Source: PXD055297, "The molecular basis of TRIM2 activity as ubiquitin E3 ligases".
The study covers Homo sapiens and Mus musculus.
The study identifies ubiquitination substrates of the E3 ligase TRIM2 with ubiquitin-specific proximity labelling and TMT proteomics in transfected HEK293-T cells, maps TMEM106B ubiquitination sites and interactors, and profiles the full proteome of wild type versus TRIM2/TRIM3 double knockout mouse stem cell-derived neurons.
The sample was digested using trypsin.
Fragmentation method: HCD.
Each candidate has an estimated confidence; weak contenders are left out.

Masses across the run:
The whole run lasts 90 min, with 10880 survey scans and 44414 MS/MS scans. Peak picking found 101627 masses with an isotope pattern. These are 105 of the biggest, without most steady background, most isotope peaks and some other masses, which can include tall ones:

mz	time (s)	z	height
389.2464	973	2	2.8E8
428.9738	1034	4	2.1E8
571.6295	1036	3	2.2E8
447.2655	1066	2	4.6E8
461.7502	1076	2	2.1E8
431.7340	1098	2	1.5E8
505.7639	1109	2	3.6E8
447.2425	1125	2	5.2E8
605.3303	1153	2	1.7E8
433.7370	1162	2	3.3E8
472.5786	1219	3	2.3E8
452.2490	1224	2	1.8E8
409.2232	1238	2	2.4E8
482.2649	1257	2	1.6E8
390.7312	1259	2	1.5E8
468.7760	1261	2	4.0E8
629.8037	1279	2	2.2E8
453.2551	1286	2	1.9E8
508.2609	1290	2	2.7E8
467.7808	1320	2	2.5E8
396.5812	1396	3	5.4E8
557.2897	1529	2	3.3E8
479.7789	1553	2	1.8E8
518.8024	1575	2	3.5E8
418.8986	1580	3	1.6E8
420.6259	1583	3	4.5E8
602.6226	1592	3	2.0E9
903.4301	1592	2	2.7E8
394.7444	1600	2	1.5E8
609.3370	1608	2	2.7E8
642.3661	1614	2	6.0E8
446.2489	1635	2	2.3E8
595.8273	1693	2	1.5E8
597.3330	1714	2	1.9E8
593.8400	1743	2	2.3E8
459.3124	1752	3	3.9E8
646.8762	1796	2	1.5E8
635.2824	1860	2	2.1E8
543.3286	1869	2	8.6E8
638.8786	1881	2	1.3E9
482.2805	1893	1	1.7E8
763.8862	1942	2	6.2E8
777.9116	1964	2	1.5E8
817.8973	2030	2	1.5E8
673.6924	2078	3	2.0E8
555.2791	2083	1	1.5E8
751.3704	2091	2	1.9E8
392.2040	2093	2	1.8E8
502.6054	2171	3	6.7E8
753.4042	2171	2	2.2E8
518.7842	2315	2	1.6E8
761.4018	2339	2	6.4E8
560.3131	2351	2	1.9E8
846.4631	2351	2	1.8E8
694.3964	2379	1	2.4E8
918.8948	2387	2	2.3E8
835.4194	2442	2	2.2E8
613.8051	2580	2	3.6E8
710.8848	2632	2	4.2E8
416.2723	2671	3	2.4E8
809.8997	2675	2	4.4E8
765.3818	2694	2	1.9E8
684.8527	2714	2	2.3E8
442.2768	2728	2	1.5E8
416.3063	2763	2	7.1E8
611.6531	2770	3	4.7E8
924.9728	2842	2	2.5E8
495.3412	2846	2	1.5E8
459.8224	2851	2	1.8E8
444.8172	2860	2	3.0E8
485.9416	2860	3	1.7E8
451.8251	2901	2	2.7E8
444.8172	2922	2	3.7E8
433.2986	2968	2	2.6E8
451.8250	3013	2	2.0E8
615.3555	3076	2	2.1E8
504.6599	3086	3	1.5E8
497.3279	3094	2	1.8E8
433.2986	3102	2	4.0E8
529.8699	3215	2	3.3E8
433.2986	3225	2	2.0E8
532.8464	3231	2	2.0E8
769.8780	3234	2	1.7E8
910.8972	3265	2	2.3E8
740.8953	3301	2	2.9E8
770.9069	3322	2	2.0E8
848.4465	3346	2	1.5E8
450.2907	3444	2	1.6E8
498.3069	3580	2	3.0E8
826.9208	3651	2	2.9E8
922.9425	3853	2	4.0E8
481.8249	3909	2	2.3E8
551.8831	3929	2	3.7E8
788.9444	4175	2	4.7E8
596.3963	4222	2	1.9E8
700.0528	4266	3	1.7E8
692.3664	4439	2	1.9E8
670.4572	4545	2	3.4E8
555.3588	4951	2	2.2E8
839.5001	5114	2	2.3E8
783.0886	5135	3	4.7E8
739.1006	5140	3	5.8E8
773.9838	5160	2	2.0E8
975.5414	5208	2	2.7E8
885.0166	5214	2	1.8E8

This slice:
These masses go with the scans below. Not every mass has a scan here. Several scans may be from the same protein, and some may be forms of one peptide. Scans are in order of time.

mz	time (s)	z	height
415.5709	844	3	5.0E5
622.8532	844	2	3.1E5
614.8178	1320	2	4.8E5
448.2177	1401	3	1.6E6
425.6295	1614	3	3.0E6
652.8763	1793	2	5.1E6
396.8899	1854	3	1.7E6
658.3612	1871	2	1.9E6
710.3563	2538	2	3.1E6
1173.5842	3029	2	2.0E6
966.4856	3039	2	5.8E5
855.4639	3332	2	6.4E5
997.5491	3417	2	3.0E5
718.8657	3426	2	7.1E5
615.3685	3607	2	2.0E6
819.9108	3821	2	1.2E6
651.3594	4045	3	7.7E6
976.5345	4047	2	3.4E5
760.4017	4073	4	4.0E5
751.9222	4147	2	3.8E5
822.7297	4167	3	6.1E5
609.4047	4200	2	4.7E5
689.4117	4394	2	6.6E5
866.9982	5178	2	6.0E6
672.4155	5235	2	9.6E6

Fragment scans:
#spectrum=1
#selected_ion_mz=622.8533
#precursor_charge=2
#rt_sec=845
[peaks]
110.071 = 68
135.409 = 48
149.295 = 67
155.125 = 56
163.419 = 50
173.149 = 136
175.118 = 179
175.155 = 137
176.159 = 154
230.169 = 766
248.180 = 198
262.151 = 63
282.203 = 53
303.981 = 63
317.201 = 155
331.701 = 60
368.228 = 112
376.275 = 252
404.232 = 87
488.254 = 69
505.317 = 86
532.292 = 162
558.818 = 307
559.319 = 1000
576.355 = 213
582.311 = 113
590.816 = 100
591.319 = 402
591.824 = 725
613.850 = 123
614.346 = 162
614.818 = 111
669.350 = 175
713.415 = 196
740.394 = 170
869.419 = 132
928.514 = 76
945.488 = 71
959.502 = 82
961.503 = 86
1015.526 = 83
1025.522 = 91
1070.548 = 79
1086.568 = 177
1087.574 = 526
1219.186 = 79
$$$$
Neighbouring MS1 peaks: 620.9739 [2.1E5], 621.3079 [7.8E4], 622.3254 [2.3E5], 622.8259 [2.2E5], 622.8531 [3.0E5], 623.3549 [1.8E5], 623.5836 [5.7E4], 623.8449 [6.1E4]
Ions assigned:
* 110.071 = imm H
* 230.169 = whole tag
* 317.201 = b1
* 376.275 = y1
* 404.232 = b2
* 505.317 = y2
* 532.292 = b3
* 559.319 = y3-NH3
* 576.355 = y3
* 613.850 = prec-H2O++
* 614.346 = prec-NH3++
* 669.350 = b4
* 713.415 = y4
* 740.394 = b5
* 869.419 = b6
* 928.514 = y6
Proposed peptide: [+229.1629]-SSQHAEK[+229.1629], very strong, 99%
From: Membrane-associated guanylate kinase, WW and PDZ domain-containing protein 1 (Magi1, Q6RHR9)

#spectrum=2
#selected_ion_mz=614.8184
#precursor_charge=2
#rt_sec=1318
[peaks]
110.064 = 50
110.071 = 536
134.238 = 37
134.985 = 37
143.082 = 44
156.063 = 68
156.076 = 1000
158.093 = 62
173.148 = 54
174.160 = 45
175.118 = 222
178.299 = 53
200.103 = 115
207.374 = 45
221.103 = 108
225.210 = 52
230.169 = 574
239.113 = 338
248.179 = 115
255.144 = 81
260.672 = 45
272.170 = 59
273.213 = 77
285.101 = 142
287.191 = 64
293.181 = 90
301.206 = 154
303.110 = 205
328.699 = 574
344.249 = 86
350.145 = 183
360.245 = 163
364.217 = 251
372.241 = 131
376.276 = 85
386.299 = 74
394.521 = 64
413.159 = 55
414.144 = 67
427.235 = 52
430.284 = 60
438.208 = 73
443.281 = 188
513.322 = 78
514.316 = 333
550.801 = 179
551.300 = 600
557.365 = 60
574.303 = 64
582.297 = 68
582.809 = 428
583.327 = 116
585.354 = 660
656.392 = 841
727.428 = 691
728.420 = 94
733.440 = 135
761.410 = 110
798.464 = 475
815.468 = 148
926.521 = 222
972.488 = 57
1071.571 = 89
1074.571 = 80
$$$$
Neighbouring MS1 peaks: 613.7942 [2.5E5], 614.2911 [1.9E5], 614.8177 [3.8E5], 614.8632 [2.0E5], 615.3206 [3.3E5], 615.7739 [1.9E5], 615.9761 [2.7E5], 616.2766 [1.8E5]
Ions assigned:
* 110.071 = imm H
* 143.082 = AA internal
* 156.076 = y1
* 200.103 = AQ internal
* 230.169 = whole tag
* 239.113 = y2-CH4SO
* 273.213 = a1
* 285.101 = y2-H2O
* 301.206 = b1
* 303.110 = y2
* 344.249 = a2
* 372.241 = b2
* 413.159 = y3-H2O
* 414.144 = y3-NH3
* 438.208 = y4-CH4SO
* 443.281 = b3
* 514.316 = b4
* 585.354 = b5
* 656.392 = b6
* 727.428 = b7
* 798.464 = b8
* 926.521 = b9
Proposed peptide: [+229.1629]-AAAAAAAAQM[+15.9949]H, very strong, 99%
From: Microtubule cross-linking factor 3 (Mtcl3, Q6NZL0)

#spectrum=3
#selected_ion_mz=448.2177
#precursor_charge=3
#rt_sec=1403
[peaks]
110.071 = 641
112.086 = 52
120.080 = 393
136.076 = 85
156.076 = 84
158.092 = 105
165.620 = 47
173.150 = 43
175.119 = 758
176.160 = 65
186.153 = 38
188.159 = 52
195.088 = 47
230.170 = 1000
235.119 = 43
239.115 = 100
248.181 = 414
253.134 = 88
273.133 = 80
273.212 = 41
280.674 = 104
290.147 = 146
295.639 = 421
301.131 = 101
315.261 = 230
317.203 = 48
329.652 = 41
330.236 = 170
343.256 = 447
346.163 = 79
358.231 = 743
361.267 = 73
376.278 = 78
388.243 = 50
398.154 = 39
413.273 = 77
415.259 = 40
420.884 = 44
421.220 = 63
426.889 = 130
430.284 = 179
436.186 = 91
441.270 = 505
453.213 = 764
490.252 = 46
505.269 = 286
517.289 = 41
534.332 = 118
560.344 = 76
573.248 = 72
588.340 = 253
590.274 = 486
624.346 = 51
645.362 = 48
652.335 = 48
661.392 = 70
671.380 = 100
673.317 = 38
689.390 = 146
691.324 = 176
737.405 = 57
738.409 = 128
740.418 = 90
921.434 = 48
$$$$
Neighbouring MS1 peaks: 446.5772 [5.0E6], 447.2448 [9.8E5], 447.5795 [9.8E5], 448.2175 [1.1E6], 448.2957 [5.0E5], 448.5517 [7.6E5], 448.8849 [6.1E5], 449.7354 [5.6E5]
Ions assigned:
* 110.071 = imm H
* 112.086 = imm R-NH3
* 120.080 = imm F
* 136.076 = imm Y
* 158.092 = y1-NH3
* 175.119 = y1
* 230.170 = whole tag
* 239.115 = TH internal
* 290.147 = y2
* 295.639 = y4++
* 301.131 = HY internal
* 330.236 = a1
* 346.163 = y5++
* 358.231 = b1
* 426.889 = prec-CH4SO+++
* 436.186 = y3-NH3
* 441.270 = b2-CH4SO
* 453.213 = y3
* 505.269 = b2
* 573.248 = y4-NH3
* 588.340 = b3-CH4SO
* 590.274 = y4
* 624.346 = a3
* 652.335 = b3
* 673.317 = y5-H2O
* 689.390 = b4-CH4SO
* 691.324 = y5
Proposed peptide: [+229.1629]-QM[+15.9949]FTHYDR, very strong, 99%
From: Clathrin heavy chain 1 (Cltc, Q68FD5)

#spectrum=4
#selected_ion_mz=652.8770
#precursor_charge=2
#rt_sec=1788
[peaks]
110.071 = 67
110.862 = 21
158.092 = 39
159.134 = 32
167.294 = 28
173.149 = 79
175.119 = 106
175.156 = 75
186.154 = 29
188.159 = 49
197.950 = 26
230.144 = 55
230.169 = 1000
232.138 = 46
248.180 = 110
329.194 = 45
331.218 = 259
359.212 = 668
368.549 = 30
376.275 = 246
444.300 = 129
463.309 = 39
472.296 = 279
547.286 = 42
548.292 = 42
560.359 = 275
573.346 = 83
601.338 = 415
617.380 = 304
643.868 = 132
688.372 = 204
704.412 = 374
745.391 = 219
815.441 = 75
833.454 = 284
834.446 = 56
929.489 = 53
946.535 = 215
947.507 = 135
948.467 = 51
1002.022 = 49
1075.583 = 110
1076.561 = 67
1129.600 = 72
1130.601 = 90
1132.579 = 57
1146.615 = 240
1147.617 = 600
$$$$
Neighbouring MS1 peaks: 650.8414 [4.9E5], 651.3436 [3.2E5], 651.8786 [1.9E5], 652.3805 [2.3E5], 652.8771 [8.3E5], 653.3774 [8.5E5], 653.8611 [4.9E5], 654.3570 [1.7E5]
Ions assigned:
* 230.169 = whole tag
* 331.218 = a1
* 359.212 = b1
* 376.275 = y1
* 444.300 = a2
* 463.309 = y2
* 472.296 = b2
* 560.359 = y3
* 573.346 = a3
* 601.338 = b3
* 617.380 = y4
* 643.868 = prec-H2O++
* 688.372 = b4
* 704.412 = y5
* 745.391 = b5
* 815.441 = y6-H2O
* 833.454 = y6
* 946.535 = y7
Proposed peptide: [+229.1629]-EIESGPSK[+229.1629], very strong, 99%
From: Microtubule cross-linking factor 3 (Mtcl3, Q6NZL0)

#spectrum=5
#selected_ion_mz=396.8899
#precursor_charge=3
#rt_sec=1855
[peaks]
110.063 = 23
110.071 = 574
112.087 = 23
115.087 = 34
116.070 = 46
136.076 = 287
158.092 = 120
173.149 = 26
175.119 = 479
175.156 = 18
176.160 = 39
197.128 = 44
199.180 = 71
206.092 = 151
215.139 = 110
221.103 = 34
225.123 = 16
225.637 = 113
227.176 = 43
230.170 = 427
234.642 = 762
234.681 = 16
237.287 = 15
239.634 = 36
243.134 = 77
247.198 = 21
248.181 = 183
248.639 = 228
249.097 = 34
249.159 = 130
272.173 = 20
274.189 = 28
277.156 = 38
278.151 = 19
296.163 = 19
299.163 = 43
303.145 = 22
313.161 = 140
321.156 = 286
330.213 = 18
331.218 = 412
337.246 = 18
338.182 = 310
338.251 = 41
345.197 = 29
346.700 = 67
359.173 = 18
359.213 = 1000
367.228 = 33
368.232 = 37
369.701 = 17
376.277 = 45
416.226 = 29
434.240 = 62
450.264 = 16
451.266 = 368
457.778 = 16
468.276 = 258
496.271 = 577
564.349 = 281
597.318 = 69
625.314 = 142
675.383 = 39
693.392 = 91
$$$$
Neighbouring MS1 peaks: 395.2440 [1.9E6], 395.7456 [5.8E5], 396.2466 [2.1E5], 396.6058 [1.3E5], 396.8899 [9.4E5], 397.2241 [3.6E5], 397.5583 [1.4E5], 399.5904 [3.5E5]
Ions assigned:
* 110.071 = imm H
* 112.087 = imm R-NH3
* 136.076 = imm Y
* 158.092 = y1-NH3
* 175.119 = y1
* 199.180 = LL-CO internal
* 215.139 = EL-CO internal
* 225.123 = EL-H2O internal
* 227.176 = LL internal
* 230.170 = whole tag
* 239.634 = b2-H2O++
* 243.134 = EL internal
* 248.639 = b2++
* 249.159 = LY-CO internal
* 277.156 = LY internal
* 313.161 = b3++
* 321.156 = y2-NH3
* 331.218 = a1
* 338.182 = y2
* 359.213 = b1
* 369.701 = b4++
* 434.240 = y3-NH3
* 451.266 = y3
* 468.276 = a2
* 496.271 = b2
* 564.349 = y4
* 597.318 = a3
* 625.314 = b3
* 675.383 = y5-H2O
* 693.392 = y5
Proposed peptide: [+229.1629]-EHELLYR, very strong, 99%
From: Microtubule cross-linking factor 3 (Mtcl3, Q6NZL0)

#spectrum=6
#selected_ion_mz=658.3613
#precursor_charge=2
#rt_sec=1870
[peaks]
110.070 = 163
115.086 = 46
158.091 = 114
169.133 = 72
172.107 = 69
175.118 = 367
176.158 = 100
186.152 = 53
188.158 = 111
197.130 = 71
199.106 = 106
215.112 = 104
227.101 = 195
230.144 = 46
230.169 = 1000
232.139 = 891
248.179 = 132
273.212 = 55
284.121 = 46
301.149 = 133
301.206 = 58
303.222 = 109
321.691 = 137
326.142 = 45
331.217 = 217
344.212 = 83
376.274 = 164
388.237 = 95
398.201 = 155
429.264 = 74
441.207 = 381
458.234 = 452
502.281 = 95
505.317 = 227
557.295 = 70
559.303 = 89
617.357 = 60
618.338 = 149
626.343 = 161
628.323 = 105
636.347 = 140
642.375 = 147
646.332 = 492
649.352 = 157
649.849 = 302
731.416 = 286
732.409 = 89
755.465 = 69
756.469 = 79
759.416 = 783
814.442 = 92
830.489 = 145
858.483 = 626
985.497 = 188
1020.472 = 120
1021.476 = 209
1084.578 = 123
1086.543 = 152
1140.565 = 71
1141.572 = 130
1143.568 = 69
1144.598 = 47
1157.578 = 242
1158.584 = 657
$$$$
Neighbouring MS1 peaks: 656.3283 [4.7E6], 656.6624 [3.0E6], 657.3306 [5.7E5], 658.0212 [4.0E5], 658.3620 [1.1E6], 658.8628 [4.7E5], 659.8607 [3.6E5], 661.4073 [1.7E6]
Ions assigned:
* 158.091 = y1-NH3
* 175.118 = y1
* 199.106 = PE-CO internal
* 215.112 = y2-NH3
* 227.101 = PE internal
* 230.169 = whole tag
* 232.139 = y2
* 284.121 = PEG internal
* 303.222 = a1
* 331.217 = b1
* 388.237 = b2
* 441.207 = y4-NH3
* 458.234 = y4
* 502.281 = b3
* 557.295 = y5
* 559.303 = b4
* 618.338 = a5
* 628.323 = b5-H2O
* 646.332 = b5
* 649.352 = prec-H2O++
* 649.849 = prec-NH3++
* 759.416 = b6
* 814.442 = y8
* 830.489 = a7
* 858.483 = b7
* 985.497 = y10
* 1084.578 = b9
Proposed peptide: [+229.1629]-TGNGSLVPEGR, very strong, 99%
From: calcium/calmodulin-dependent protein kinase (Camk2g, A0A2I3BQP6)

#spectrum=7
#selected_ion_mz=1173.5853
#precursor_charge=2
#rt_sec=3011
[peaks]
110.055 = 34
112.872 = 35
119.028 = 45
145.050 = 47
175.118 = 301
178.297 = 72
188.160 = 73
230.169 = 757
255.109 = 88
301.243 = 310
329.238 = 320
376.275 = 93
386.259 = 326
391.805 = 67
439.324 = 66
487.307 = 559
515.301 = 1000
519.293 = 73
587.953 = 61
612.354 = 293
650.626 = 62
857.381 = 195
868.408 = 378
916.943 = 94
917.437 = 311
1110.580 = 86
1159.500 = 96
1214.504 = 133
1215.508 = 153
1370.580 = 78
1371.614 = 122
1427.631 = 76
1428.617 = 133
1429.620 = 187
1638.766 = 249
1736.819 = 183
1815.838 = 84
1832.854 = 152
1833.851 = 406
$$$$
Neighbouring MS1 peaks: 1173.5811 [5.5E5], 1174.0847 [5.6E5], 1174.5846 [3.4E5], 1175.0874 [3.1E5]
Ions assigned:
* 175.118 = y1
* 230.169 = whole tag
* 301.243 = a1
* 329.238 = b1
* 386.259 = b2
* 487.307 = a3
* 515.301 = b3
* 519.293 = PPPLGG internal
* 612.354 = b4
* 857.381 = y11
* 1214.504 = y16
* 1215.508 = y16 13C
* 1427.631 = y19
Proposed peptide: [+229.1629]-VGEPPPLGGVGGGGEGGGAGGGPGDR, strong, 90%
From: Microtubule cross-linking factor 3 (Mtcl3, Q6NZL0)

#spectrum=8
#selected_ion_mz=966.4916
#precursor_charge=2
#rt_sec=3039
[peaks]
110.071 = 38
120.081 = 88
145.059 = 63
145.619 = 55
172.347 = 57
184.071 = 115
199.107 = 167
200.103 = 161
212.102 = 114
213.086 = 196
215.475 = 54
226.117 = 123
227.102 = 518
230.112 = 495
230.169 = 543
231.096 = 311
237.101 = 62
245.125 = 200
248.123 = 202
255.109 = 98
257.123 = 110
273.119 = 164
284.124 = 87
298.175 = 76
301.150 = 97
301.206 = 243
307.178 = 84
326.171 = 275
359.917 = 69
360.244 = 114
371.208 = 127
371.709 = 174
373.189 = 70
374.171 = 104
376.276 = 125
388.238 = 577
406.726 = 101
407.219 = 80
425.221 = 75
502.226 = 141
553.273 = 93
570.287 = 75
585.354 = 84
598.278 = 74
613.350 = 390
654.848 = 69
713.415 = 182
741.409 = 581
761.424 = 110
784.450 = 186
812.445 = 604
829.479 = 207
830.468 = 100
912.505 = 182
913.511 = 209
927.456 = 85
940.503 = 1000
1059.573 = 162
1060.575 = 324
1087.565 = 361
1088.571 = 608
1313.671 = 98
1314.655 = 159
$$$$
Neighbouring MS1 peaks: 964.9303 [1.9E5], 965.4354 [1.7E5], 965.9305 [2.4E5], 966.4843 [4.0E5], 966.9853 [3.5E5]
Ions assigned:
* 120.081 = imm F
* 145.059 = GS internal
* 199.107 = PE-CO internal
* 200.103 = QA internal
* 226.117 = PQ internal
* 227.102 = PE internal
* 230.112 = y2-H2O
* 230.169 = whole tag
* 231.096 = y2-NH3
* 248.123 = y2
* 257.123 = QQ internal
* 273.119 = GSGA internal
* 301.150 = y3-H2O
* 301.206 = b1
* 326.171 = PEV internal
* 360.244 = a2
* 373.189 = QFP internal
* 374.171 = FPE internal
* 388.238 = b2
* 502.226 = y6-H2O
* 553.273 = PQQAQ internal
* 585.354 = a4
* 613.350 = b4
* 713.415 = a5
* 741.409 = b5
* 784.450 = a6
* 812.445 = b6
* 912.505 = a7
* 913.511 = a7 13C
* 940.503 = b7
* 1059.573 = a8
* 1087.565 = b8
* 1313.671 = b10
Proposed peptide: [+229.1629]-ASPQQAQFPEVGSGAQT, strong, 90%
From: Isoform 2 of Probable thioesterase PNKD (Pnkd, Q69ZP3-2)

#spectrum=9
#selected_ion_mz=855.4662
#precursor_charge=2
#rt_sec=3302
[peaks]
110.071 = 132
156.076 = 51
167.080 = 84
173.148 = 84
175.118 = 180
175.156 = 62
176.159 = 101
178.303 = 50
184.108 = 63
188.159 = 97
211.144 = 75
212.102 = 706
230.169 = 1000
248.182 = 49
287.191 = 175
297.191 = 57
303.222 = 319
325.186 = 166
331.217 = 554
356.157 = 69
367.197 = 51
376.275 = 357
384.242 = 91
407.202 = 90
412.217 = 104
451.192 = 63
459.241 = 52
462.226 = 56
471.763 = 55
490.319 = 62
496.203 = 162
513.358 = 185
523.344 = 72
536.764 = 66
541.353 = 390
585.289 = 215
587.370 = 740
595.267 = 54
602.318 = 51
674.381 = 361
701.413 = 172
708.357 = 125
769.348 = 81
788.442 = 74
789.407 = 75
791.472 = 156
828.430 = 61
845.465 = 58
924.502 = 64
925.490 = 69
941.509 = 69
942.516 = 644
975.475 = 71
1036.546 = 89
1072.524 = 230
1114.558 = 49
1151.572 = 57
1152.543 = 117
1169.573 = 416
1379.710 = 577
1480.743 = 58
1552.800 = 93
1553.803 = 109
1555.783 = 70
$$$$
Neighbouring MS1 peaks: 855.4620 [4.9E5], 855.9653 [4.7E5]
Ions assigned:
* 175.118 = y1
* 230.169 = whole tag
* 303.222 = a1
* 331.217 = b1
* 462.226 = y4
* 496.203 = PPGED internal
* 513.358 = a3
* 523.344 = b3-H2O
* 536.764 = y10++
* 541.353 = b3
* 585.289 = y11++
* 595.267 = PPGEDV internal
* 674.381 = y6
* 789.407 = y7
* 975.475 = y9
* 1036.546 = b8
* 1072.524 = y10
* 1151.572 = y11-H2O
* 1152.543 = y11-NH3
* 1169.573 = y11
* 1379.710 = y13
Proposed peptide: [+229.1629]-TPLPPGEDVIASER, very strong, 99%
From: Trafficking protein particle complex subunit 11 (Trappc11, B2RXC1)

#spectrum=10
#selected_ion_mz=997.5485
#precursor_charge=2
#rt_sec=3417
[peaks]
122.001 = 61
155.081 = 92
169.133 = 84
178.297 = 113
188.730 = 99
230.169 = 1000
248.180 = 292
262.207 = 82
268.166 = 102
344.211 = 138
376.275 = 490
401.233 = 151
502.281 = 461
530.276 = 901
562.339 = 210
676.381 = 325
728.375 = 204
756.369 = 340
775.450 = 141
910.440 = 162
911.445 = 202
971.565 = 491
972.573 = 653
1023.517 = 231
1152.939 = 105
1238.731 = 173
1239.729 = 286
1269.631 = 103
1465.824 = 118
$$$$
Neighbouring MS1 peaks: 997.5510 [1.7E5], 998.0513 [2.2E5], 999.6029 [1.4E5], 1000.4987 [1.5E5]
Ions assigned:
* 155.081 = PG internal
* 230.169 = whole tag
* 268.166 = PGI internal
* 344.211 = b1
* 376.275 = y1
* 401.233 = b2
* 502.281 = a3
* 530.276 = b3
* 562.339 = y3
* 676.381 = y4
* 728.375 = a5
* 756.369 = b5
* 775.450 = y5
* 910.440 = b7
* 971.565 = y7
* 1023.517 = b8
* 1238.731 = y10
Proposed peptide: [+229.1629]-NGEPEPGIPVVNGEK[+229.1629], very strong, 99%
From: Alpha-taxilin (Txlna, Q6PAM1)

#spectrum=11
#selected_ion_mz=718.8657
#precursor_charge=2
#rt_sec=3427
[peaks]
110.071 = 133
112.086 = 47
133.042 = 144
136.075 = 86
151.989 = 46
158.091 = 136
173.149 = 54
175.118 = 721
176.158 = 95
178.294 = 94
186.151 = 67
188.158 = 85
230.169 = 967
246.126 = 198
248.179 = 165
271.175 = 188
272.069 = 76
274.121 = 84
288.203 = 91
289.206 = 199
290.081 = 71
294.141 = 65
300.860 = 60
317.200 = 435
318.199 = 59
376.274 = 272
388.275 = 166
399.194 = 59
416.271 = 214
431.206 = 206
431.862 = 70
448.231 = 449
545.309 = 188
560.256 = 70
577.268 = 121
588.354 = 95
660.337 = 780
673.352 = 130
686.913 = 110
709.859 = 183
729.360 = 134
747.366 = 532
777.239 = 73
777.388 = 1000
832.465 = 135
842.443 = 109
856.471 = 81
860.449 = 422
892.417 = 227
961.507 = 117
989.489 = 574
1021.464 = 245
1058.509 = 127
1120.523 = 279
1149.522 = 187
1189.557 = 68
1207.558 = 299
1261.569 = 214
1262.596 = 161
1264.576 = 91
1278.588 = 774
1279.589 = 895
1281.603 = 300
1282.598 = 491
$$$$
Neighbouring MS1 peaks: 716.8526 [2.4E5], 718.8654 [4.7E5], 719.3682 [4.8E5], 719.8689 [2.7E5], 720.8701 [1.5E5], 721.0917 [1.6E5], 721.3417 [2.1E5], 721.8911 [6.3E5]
Ions assigned:
* 112.086 = imm R-NH3
* 133.042 = imm C(cam)
* 158.091 = y1-NH3
* 175.118 = y1
* 230.169 = whole tag
* 246.126 = C[+57.0215]L-CO internal
* 271.175 = y2-NH3
* 272.069 = EC[+57.0215]-H2O internal
* 274.121 = C[+57.0215]L internal
* 288.203 = y2
* 289.206 = a1
* 290.081 = EC[+57.0215] internal
* 317.200 = b1
* 388.275 = a2
* 416.271 = b2
* 431.206 = y3-NH3
* 448.231 = y3
* 545.309 = b3
* 577.268 = y4
* 660.337 = b4
* 709.859 = prec-H2O++
* 729.360 = b5-H2O
* 747.366 = b5
* 777.388 = y6
* 842.443 = b6-H2O
* 860.449 = b6
* 892.417 = y7
* 989.489 = b7
* 1021.464 = y8
* 1120.523 = y9
* 1149.522 = b8
* 1262.596 = b9
Proposed peptide: [+229.1629]-SVEDSLEC[+57.0215]LR, very strong, 99%
From: Clathrin heavy chain 1 (Cltc, Q68FD5)

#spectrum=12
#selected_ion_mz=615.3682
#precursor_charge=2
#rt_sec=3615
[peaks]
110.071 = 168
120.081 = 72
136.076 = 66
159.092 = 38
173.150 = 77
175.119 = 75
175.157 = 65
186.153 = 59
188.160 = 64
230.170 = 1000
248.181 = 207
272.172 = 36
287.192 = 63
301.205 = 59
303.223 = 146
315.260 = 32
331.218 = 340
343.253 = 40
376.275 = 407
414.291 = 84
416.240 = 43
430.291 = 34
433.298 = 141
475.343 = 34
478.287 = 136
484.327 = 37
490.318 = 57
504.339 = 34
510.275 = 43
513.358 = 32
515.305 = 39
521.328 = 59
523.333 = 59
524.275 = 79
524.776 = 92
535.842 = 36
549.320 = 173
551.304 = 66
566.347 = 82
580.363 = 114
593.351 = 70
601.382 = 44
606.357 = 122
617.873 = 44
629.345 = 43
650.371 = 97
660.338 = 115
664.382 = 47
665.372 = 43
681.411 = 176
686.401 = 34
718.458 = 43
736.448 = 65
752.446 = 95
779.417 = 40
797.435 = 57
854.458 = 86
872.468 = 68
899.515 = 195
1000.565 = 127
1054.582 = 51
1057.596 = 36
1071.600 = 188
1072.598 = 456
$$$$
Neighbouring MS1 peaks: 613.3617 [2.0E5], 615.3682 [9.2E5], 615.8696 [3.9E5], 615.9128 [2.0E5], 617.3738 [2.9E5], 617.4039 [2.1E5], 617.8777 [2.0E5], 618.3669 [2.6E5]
Ions assigned:
* 120.081 = imm F
* 230.170 = whole tag
* 303.223 = a1
* 331.218 = b1
* 376.275 = y1
* 433.298 = y2
* 478.287 = b2
* 521.328 = a3
* 549.320 = b3
* 580.363 = y3
* 606.357 = prec-H2O++
* 650.371 = b4
* 664.382 = y4-NH3
* 681.411 = y4
* 752.446 = y5
* 779.417 = b5-H2O
* 797.435 = b5
* 854.458 = b6
* 899.515 = y6
Proposed peptide: [+229.1629]-TFATFGK[+229.1629], very strong, 99%
From: Protocadherin-19 (Pcdh19, Q80TF3)

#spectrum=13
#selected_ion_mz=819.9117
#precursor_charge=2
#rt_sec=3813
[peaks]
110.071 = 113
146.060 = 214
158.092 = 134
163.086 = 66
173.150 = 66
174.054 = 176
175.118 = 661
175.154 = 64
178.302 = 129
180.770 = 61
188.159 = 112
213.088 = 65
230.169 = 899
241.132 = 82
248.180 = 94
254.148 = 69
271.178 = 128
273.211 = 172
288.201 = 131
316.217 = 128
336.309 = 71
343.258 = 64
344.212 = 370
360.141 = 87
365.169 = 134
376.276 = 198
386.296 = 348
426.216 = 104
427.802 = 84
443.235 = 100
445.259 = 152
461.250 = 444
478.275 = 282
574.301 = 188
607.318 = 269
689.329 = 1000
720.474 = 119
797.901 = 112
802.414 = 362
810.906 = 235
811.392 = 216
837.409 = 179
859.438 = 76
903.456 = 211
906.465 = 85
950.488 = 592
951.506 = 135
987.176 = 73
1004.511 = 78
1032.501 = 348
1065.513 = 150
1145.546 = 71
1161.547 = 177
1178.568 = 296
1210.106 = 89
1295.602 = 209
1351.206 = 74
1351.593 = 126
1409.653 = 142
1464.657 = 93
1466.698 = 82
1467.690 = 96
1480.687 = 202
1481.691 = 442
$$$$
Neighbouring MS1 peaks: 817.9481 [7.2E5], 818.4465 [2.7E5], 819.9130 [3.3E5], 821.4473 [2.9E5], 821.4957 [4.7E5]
Ions assigned:
* 158.092 = y1-NH3
* 175.118 = y1
* 230.169 = whole tag
* 271.178 = y2-NH3
* 288.201 = y2
* 316.217 = a1
* 344.212 = b1
* 360.141 = TEE internal
* 445.259 = b2
* 461.250 = y3-NH3
* 478.275 = y3
* 574.301 = b3
* 607.318 = y4
* 689.329 = b4
* 802.414 = b5
* 810.906 = prec-H2O++
* 811.392 = prec-NH3++
* 837.409 = y6
* 903.456 = b6
* 950.488 = y7
* 1004.511 = a7
* 1032.501 = b7
* 1065.513 = y8
* 1161.547 = b8
* 1295.602 = y10
Proposed peptide: [+229.1629]-NTEDLTEEW[+3.9949]LR, strong, 90%
From: Glia maturation factor beta (Gmfb, Q9CQI3)

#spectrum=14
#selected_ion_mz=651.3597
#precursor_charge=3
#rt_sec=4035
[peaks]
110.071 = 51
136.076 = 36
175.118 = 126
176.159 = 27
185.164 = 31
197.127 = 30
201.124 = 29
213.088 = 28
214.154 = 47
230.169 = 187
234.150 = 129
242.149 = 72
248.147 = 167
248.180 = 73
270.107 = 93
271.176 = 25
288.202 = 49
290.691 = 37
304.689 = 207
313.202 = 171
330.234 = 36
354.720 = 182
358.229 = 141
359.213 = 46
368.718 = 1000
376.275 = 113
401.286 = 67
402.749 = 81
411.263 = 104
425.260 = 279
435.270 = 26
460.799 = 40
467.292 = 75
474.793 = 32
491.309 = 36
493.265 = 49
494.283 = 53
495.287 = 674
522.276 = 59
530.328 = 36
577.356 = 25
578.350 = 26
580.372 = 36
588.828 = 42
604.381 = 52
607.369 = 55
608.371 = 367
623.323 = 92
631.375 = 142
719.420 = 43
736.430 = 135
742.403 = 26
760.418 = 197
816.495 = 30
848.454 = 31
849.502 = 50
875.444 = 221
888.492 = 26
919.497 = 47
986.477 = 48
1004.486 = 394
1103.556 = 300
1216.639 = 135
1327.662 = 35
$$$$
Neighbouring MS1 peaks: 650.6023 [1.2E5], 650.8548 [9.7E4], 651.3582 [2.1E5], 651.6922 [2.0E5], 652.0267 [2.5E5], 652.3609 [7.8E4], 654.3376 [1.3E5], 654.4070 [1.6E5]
Ions assigned:
* 110.071 = imm H
* 175.118 = y1
* 214.154 = LQ-CO internal
* 230.169 = whole tag
* 242.149 = LQ internal
* 248.147 = b2++
* 271.176 = y2-NH3
* 288.202 = y2
* 304.689 = b3++
* 330.234 = a1
* 358.229 = b1
* 368.718 = b4++
* 401.286 = y3
* 425.260 = b5++
* 467.292 = a2
* 474.793 = b6++
* 495.287 = b2
* 530.328 = y4
* 580.372 = a3
* 608.371 = b3
* 631.375 = y5
* 736.430 = b4
* 742.403 = y6-H2O
* 760.418 = y6
* 875.444 = y7
* 986.477 = y8-H2O
* 1004.486 = y8
* 1103.556 = y9
* 1216.639 = y10
* 1327.662 = y11-NH3
Proposed peptide: [+229.1629]-QHLQLVEDETELLR, very strong, 99%
From: Microtubule cross-linking factor 3 (Mtcl3, Q6NZL0)

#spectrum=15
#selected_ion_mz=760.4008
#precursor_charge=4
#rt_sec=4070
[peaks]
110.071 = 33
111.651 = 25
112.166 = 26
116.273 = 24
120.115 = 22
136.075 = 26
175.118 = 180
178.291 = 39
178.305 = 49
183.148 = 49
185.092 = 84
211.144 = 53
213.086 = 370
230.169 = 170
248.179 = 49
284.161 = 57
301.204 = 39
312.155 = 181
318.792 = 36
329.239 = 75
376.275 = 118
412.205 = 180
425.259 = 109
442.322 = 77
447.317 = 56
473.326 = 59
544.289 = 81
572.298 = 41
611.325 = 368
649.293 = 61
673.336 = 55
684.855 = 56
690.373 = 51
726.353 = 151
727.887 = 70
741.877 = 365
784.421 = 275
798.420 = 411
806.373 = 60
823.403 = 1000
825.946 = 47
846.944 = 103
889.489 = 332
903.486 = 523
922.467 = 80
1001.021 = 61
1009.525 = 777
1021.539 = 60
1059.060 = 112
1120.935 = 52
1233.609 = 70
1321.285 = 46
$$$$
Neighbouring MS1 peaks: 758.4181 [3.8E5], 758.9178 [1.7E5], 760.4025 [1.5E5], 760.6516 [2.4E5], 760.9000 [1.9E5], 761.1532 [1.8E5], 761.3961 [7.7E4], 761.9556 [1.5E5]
Ions assigned:
* 110.071 = imm H
* 175.118 = y1
* 183.148 = LP-CO internal
* 185.092 = PD-CO internal
* 211.144 = LP internal
* 213.086 = PD internal
* 230.169 = whole tag
* 301.204 = b1
* 312.155 = PDV internal
* 412.205 = y7++
* 425.259 = y3
* 544.289 = b3
* 572.298 = b8++
* 611.325 = y5
* 649.293 = PDGELH internal
* 673.336 = b4
* 684.855 = b10++
* 726.353 = y6
* 741.877 = b11++
* 798.420 = b12++
* 806.373 = y7-NH3
* 823.403 = y7
* 846.944 = b13++
* 903.486 = b14++
* 922.467 = y8
* 1001.021 = b16-NH3++
* 1009.525 = b16++
* 1021.539 = y9
* 1059.060 = b17++
* 1233.609 = y11
Proposed peptide: [+229.1629]-AQDELSNRPQNLPLPDVVPDGELHR, very strong, 99%
From: Ubiquitin-conjugating enzyme E2 J2 (Ube2j2, Q6P073)

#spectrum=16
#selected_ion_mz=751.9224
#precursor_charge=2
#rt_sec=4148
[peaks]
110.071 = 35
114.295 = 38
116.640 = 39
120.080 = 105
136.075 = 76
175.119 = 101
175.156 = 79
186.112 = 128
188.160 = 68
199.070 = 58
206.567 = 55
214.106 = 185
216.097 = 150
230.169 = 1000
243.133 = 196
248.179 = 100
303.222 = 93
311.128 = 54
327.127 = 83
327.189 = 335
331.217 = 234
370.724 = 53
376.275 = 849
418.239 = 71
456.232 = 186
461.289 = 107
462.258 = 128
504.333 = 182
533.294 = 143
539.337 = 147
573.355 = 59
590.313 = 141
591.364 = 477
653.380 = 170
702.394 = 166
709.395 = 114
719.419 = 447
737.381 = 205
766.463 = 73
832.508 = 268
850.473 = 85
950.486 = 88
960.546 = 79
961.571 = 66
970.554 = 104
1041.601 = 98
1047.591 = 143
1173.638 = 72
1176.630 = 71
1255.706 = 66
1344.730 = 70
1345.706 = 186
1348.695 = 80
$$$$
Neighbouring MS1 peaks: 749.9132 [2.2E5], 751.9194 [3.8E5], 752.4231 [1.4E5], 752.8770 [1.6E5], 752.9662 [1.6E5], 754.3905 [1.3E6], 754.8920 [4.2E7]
Ions assigned:
* 120.080 = imm F
* 136.075 = imm Y
* 230.169 = whole tag
* 303.222 = a1
* 331.217 = b1
* 376.275 = y1
* 462.258 = b2
* 533.294 = b3
* 539.337 = y2
* 590.313 = b4
* 653.380 = y3
* 737.381 = b5
* 766.463 = y4
* 850.473 = b6
* 970.554 = y6
Proposed peptide: [+229.1629]-TMAGFINYK[+229.1629], very strong, 99%
From: Trafficking protein particle complex subunit 11 (Trappc11, B2RXC1)

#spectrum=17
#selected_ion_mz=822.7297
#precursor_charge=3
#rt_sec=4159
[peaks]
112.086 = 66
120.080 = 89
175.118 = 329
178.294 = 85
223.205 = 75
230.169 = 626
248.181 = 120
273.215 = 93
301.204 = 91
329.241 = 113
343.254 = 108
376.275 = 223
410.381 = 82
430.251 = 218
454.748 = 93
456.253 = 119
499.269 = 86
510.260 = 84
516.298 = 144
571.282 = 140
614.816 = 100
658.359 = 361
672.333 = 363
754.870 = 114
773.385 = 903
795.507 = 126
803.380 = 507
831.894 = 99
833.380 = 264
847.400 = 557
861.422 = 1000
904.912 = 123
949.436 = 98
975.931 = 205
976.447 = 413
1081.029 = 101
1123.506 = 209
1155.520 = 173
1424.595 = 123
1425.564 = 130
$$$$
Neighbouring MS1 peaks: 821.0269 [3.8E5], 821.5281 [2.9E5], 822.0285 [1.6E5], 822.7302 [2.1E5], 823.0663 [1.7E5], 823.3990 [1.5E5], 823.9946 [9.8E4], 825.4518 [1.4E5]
Ions assigned:
* 112.086 = imm R-NH3
* 120.080 = imm F
* 175.118 = y1
* 230.169 = whole tag
* 273.215 = a1
* 301.204 = b1
* 430.251 = b2
* 456.253 = LRGE internal
* 499.269 = y4-NH3
* 516.298 = y4
* 614.816 = b9++
* 658.359 = b4
* 672.333 = b10++
* 773.385 = b5
* 803.380 = b12++
* 831.894 = b13++
* 847.400 = y15++
* 861.422 = y8
* 904.912 = y16++
* 975.931 = b16++
* 976.447 = y9
* 1123.506 = y10
* 1424.595 = y13
Proposed peptide: [+229.1629]-AELDDLRGEDFN[+0.9840]GSSNPLMR, very strong, 99%
From: Microtubule cross-linking factor 3 (Mtcl3, Q6NZL0)

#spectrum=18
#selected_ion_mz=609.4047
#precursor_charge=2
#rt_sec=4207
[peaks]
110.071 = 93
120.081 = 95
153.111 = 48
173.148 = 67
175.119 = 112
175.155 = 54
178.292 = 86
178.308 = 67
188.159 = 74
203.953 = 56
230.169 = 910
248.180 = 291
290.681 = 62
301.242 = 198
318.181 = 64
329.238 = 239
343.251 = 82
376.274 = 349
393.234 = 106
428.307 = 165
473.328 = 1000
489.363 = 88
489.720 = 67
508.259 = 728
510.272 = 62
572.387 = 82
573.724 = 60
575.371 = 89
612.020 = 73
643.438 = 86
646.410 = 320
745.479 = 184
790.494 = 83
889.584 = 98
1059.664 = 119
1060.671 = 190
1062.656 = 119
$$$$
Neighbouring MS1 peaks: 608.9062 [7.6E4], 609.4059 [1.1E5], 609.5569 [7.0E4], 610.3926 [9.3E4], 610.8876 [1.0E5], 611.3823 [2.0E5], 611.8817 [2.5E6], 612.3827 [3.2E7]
Ions assigned:
* 120.081 = imm F
* 230.169 = whole tag
* 301.242 = a1
* 318.181 = VFA internal
* 329.238 = b1
* 376.274 = y1
* 428.307 = b2
* 473.328 = y2
* 572.387 = y3
* 575.371 = b3
* 643.438 = y4
* 646.410 = b4
* 745.479 = b5
* 790.494 = y5
Proposed peptide: [+229.1629]-VVFAVPK[+229.1629], very strong, 99%
From: Membrane-associated guanylate kinase, WW and PDZ domain-containing protein 1 (Magi1, Q6RHR9)

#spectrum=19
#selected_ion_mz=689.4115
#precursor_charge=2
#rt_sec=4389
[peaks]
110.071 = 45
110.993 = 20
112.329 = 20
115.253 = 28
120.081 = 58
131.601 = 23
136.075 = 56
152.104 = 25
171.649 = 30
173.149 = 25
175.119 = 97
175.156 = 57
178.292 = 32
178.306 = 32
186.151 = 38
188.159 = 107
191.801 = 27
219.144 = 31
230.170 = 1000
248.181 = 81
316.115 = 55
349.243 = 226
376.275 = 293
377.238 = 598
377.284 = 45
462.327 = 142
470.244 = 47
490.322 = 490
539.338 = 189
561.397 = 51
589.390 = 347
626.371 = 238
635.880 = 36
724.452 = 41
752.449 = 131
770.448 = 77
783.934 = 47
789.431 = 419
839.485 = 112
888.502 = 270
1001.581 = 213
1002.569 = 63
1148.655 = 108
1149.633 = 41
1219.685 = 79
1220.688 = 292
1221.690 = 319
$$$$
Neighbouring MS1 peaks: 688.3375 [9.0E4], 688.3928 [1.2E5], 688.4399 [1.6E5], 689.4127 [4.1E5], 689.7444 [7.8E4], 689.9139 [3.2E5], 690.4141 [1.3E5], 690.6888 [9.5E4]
Ions assigned:
* 120.081 = imm F
* 136.075 = imm Y
* 230.170 = whole tag
* 349.243 = a1
* 376.275 = y1
* 377.238 = b1
* 462.327 = a2
* 490.322 = b2
* 539.338 = y2
* 561.397 = a3
* 589.390 = b3
* 626.371 = y3
* 752.449 = b4
* 789.431 = y4
* 839.485 = b5
* 888.502 = y5
* 1001.581 = y6
Proposed peptide: [+229.1629]-FIVYSYK[+229.1629], very strong, 99%
From: Glia maturation factor beta (Gmfb, Q9CQI3)

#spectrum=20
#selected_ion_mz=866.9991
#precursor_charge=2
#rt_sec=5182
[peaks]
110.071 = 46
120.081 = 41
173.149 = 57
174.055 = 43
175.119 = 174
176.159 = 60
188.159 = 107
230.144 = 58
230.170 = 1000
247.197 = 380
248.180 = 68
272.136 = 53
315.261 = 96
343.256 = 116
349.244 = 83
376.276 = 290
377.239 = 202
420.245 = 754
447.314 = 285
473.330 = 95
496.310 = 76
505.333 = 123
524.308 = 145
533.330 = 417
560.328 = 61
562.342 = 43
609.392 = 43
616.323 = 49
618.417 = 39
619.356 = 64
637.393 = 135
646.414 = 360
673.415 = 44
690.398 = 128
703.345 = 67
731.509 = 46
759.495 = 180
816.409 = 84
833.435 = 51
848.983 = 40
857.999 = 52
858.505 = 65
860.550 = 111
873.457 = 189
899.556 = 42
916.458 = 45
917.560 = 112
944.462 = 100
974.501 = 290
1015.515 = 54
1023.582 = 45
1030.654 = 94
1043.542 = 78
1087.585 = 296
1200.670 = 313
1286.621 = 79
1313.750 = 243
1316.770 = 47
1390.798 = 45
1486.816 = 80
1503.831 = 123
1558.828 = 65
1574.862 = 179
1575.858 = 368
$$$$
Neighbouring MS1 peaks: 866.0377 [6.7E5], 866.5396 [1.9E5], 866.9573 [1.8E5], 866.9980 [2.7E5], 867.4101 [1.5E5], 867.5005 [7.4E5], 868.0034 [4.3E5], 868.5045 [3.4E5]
Ions assigned:
* 175.119 = y1
* 230.170 = whole tag
* 272.136 = y2-NH3
* 420.245 = b1
* 505.333 = a2
* 533.330 = b2
* 616.323 = y5
* 618.417 = a3
* 646.414 = b3
* 703.345 = y6
* 759.495 = b4
* 857.999 = prec-H2O++
* 858.505 = prec-H2O++ 13C
* 860.550 = b5
* 873.457 = y8
* 899.556 = b6-H2O
* 917.560 = b6
* 974.501 = y9
* 1030.654 = b7
* 1087.585 = y10
* 1200.670 = y11
* 1313.750 = y12
* 1316.770 = b10
Proposed peptide: [+229.1629]-W[+3.9949]LLLTGISAQQNR, strong, 90%
From: Clathrin heavy chain 1 (Cltc, Q68FD5)

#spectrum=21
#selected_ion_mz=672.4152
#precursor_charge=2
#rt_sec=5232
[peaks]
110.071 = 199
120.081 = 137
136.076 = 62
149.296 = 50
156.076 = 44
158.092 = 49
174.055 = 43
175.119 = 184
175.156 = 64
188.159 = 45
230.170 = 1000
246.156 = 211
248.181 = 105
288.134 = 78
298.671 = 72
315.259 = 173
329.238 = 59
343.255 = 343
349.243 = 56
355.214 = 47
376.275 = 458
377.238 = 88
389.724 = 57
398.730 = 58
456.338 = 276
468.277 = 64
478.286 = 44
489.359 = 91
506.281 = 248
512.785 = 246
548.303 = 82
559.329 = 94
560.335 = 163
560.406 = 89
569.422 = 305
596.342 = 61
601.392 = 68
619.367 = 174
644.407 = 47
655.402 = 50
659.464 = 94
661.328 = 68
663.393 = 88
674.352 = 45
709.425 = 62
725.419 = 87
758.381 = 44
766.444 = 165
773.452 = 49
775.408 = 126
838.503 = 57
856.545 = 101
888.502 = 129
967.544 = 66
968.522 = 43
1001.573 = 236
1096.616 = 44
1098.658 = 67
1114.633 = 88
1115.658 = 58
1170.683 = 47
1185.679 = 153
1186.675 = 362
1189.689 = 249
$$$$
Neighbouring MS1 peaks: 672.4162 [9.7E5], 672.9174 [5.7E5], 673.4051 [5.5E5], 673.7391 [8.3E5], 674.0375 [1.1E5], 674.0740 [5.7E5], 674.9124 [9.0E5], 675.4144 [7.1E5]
Ions assigned:
* 158.092 = y1-NH3
* 175.119 = y1
* 230.170 = whole tag
* 246.156 = y2
* 315.259 = a1
* 343.255 = b1
* 456.338 = b2
* 569.422 = b3
* 661.328 = y5-NH3
* 758.381 = y6-NH3
* 775.408 = y6
* 856.545 = b5
* 888.502 = y7
* 1001.573 = y8
Proposed peptide: [+229.1629]-LLLPW[+3.9949]LEAR, strong, 90%
From: Clathrin heavy chain 1 (Cltc, Q68FD5)

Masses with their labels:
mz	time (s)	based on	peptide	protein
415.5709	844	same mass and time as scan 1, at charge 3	[+229.1629]-SSQHAEK[+229.1629]	Magi1
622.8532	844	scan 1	[+229.1629]-SSQHAEK[+229.1629]	Magi1
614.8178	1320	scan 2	[+229.1629]-AAAAAAAAQM[+15.9949]H	Mtcl3
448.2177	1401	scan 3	[+229.1629]-QM[+15.9949]FTHYDR	Cltc
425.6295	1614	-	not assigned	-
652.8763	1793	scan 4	[+229.1629]-EIESGPSK[+229.1629]	Mtcl3
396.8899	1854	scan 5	[+229.1629]-EHELLYR	Mtcl3
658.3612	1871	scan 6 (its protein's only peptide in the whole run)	[+229.1629]-TGNGSLVPEGR	Camk2g (rests on one peptide)
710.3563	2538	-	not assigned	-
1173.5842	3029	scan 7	[+229.1629]-VGEPPPLGGVGGGGEGGGAGGGPGDR	Mtcl3
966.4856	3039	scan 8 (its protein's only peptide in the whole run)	[+229.1629]-ASPQQAQFPEVGSGAQT	Pnkd (rests on one peptide)
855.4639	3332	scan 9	[+229.1629]-TPLPPGEDVIASER	Trappc11
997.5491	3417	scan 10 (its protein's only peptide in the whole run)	[+229.1629]-NGEPEPGIPVVNGEK[+229.1629]	Txlna (rests on one peptide)
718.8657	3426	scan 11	[+229.1629]-SVEDSLEC[+57.0215]LR	Cltc
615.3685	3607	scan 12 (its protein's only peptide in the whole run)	[+229.1629]-TFATFGK[+229.1629]	Pcdh19 (rests on one peptide)
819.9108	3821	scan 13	[+229.1629]-NTEDLTEEW[+3.9949]LR	Gmfb
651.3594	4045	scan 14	[+229.1629]-QHLQLVEDETELLR	Mtcl3
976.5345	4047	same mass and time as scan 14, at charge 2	[+229.1629]-QHLQLVEDETELLR	Mtcl3
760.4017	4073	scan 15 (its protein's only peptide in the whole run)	[+229.1629]-AQDELSNRPQNLPLPDVVPDGELHR	Ube2j2 (rests on one peptide)
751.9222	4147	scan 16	[+229.1629]-TMAGFINYK[+229.1629]	Trappc11
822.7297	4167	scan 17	[+229.1629]-AELDDLRGEDFN[+0.9840]GSSNPLMR	Mtcl3
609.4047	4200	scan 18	[+229.1629]-VVFAVPK[+229.1629]	Magi1
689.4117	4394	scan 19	[+229.1629]-FIVYSYK[+229.1629]	Gmfb
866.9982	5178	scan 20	[+229.1629]-W[+3.9949]LLLTGISAQQNR	Cltc
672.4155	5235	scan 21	[+229.1629]-LLLPW[+3.9949]LEAR	Cltc

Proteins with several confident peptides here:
- Scans 1 and 18: 2 peptides of Membrane-associated guanylate kinase, WW and PDZ domain-containing protein 1 (Magi1, Q6RHR9). These scans cover residues 917-923 and 1263-1269 of its 1471 residues.
- Scans 2, 4, 5, 7, 14 and 17: 6 peptides of Microtubule cross-linking factor 3 (Mtcl3, Q6NZL0). These scans cover residues 149-182, 268-278, 615-634, 645-658 and 865-871 of its 945 residues.
- Scans 3, 11, 20 and 21: 4 peptides of Clathrin heavy chain 1 (Cltc, Q68FD5). These scans cover residues 164-176, 603-610, 659-668 and 857-865 of its 1675 residues.
- Scans 9 and 16: 2 peptides of Trafficking protein particle complex subunit 11 (Trappc11, B2RXC1). These scans cover residues 144-157 and 269-277 of its 1133 residues.
- Scans 13 and 19: 2 peptides of Glia maturation factor beta (Gmfb, Q9CQI3). These scans cover residues 68-74 and 125-135 of its 142 residues.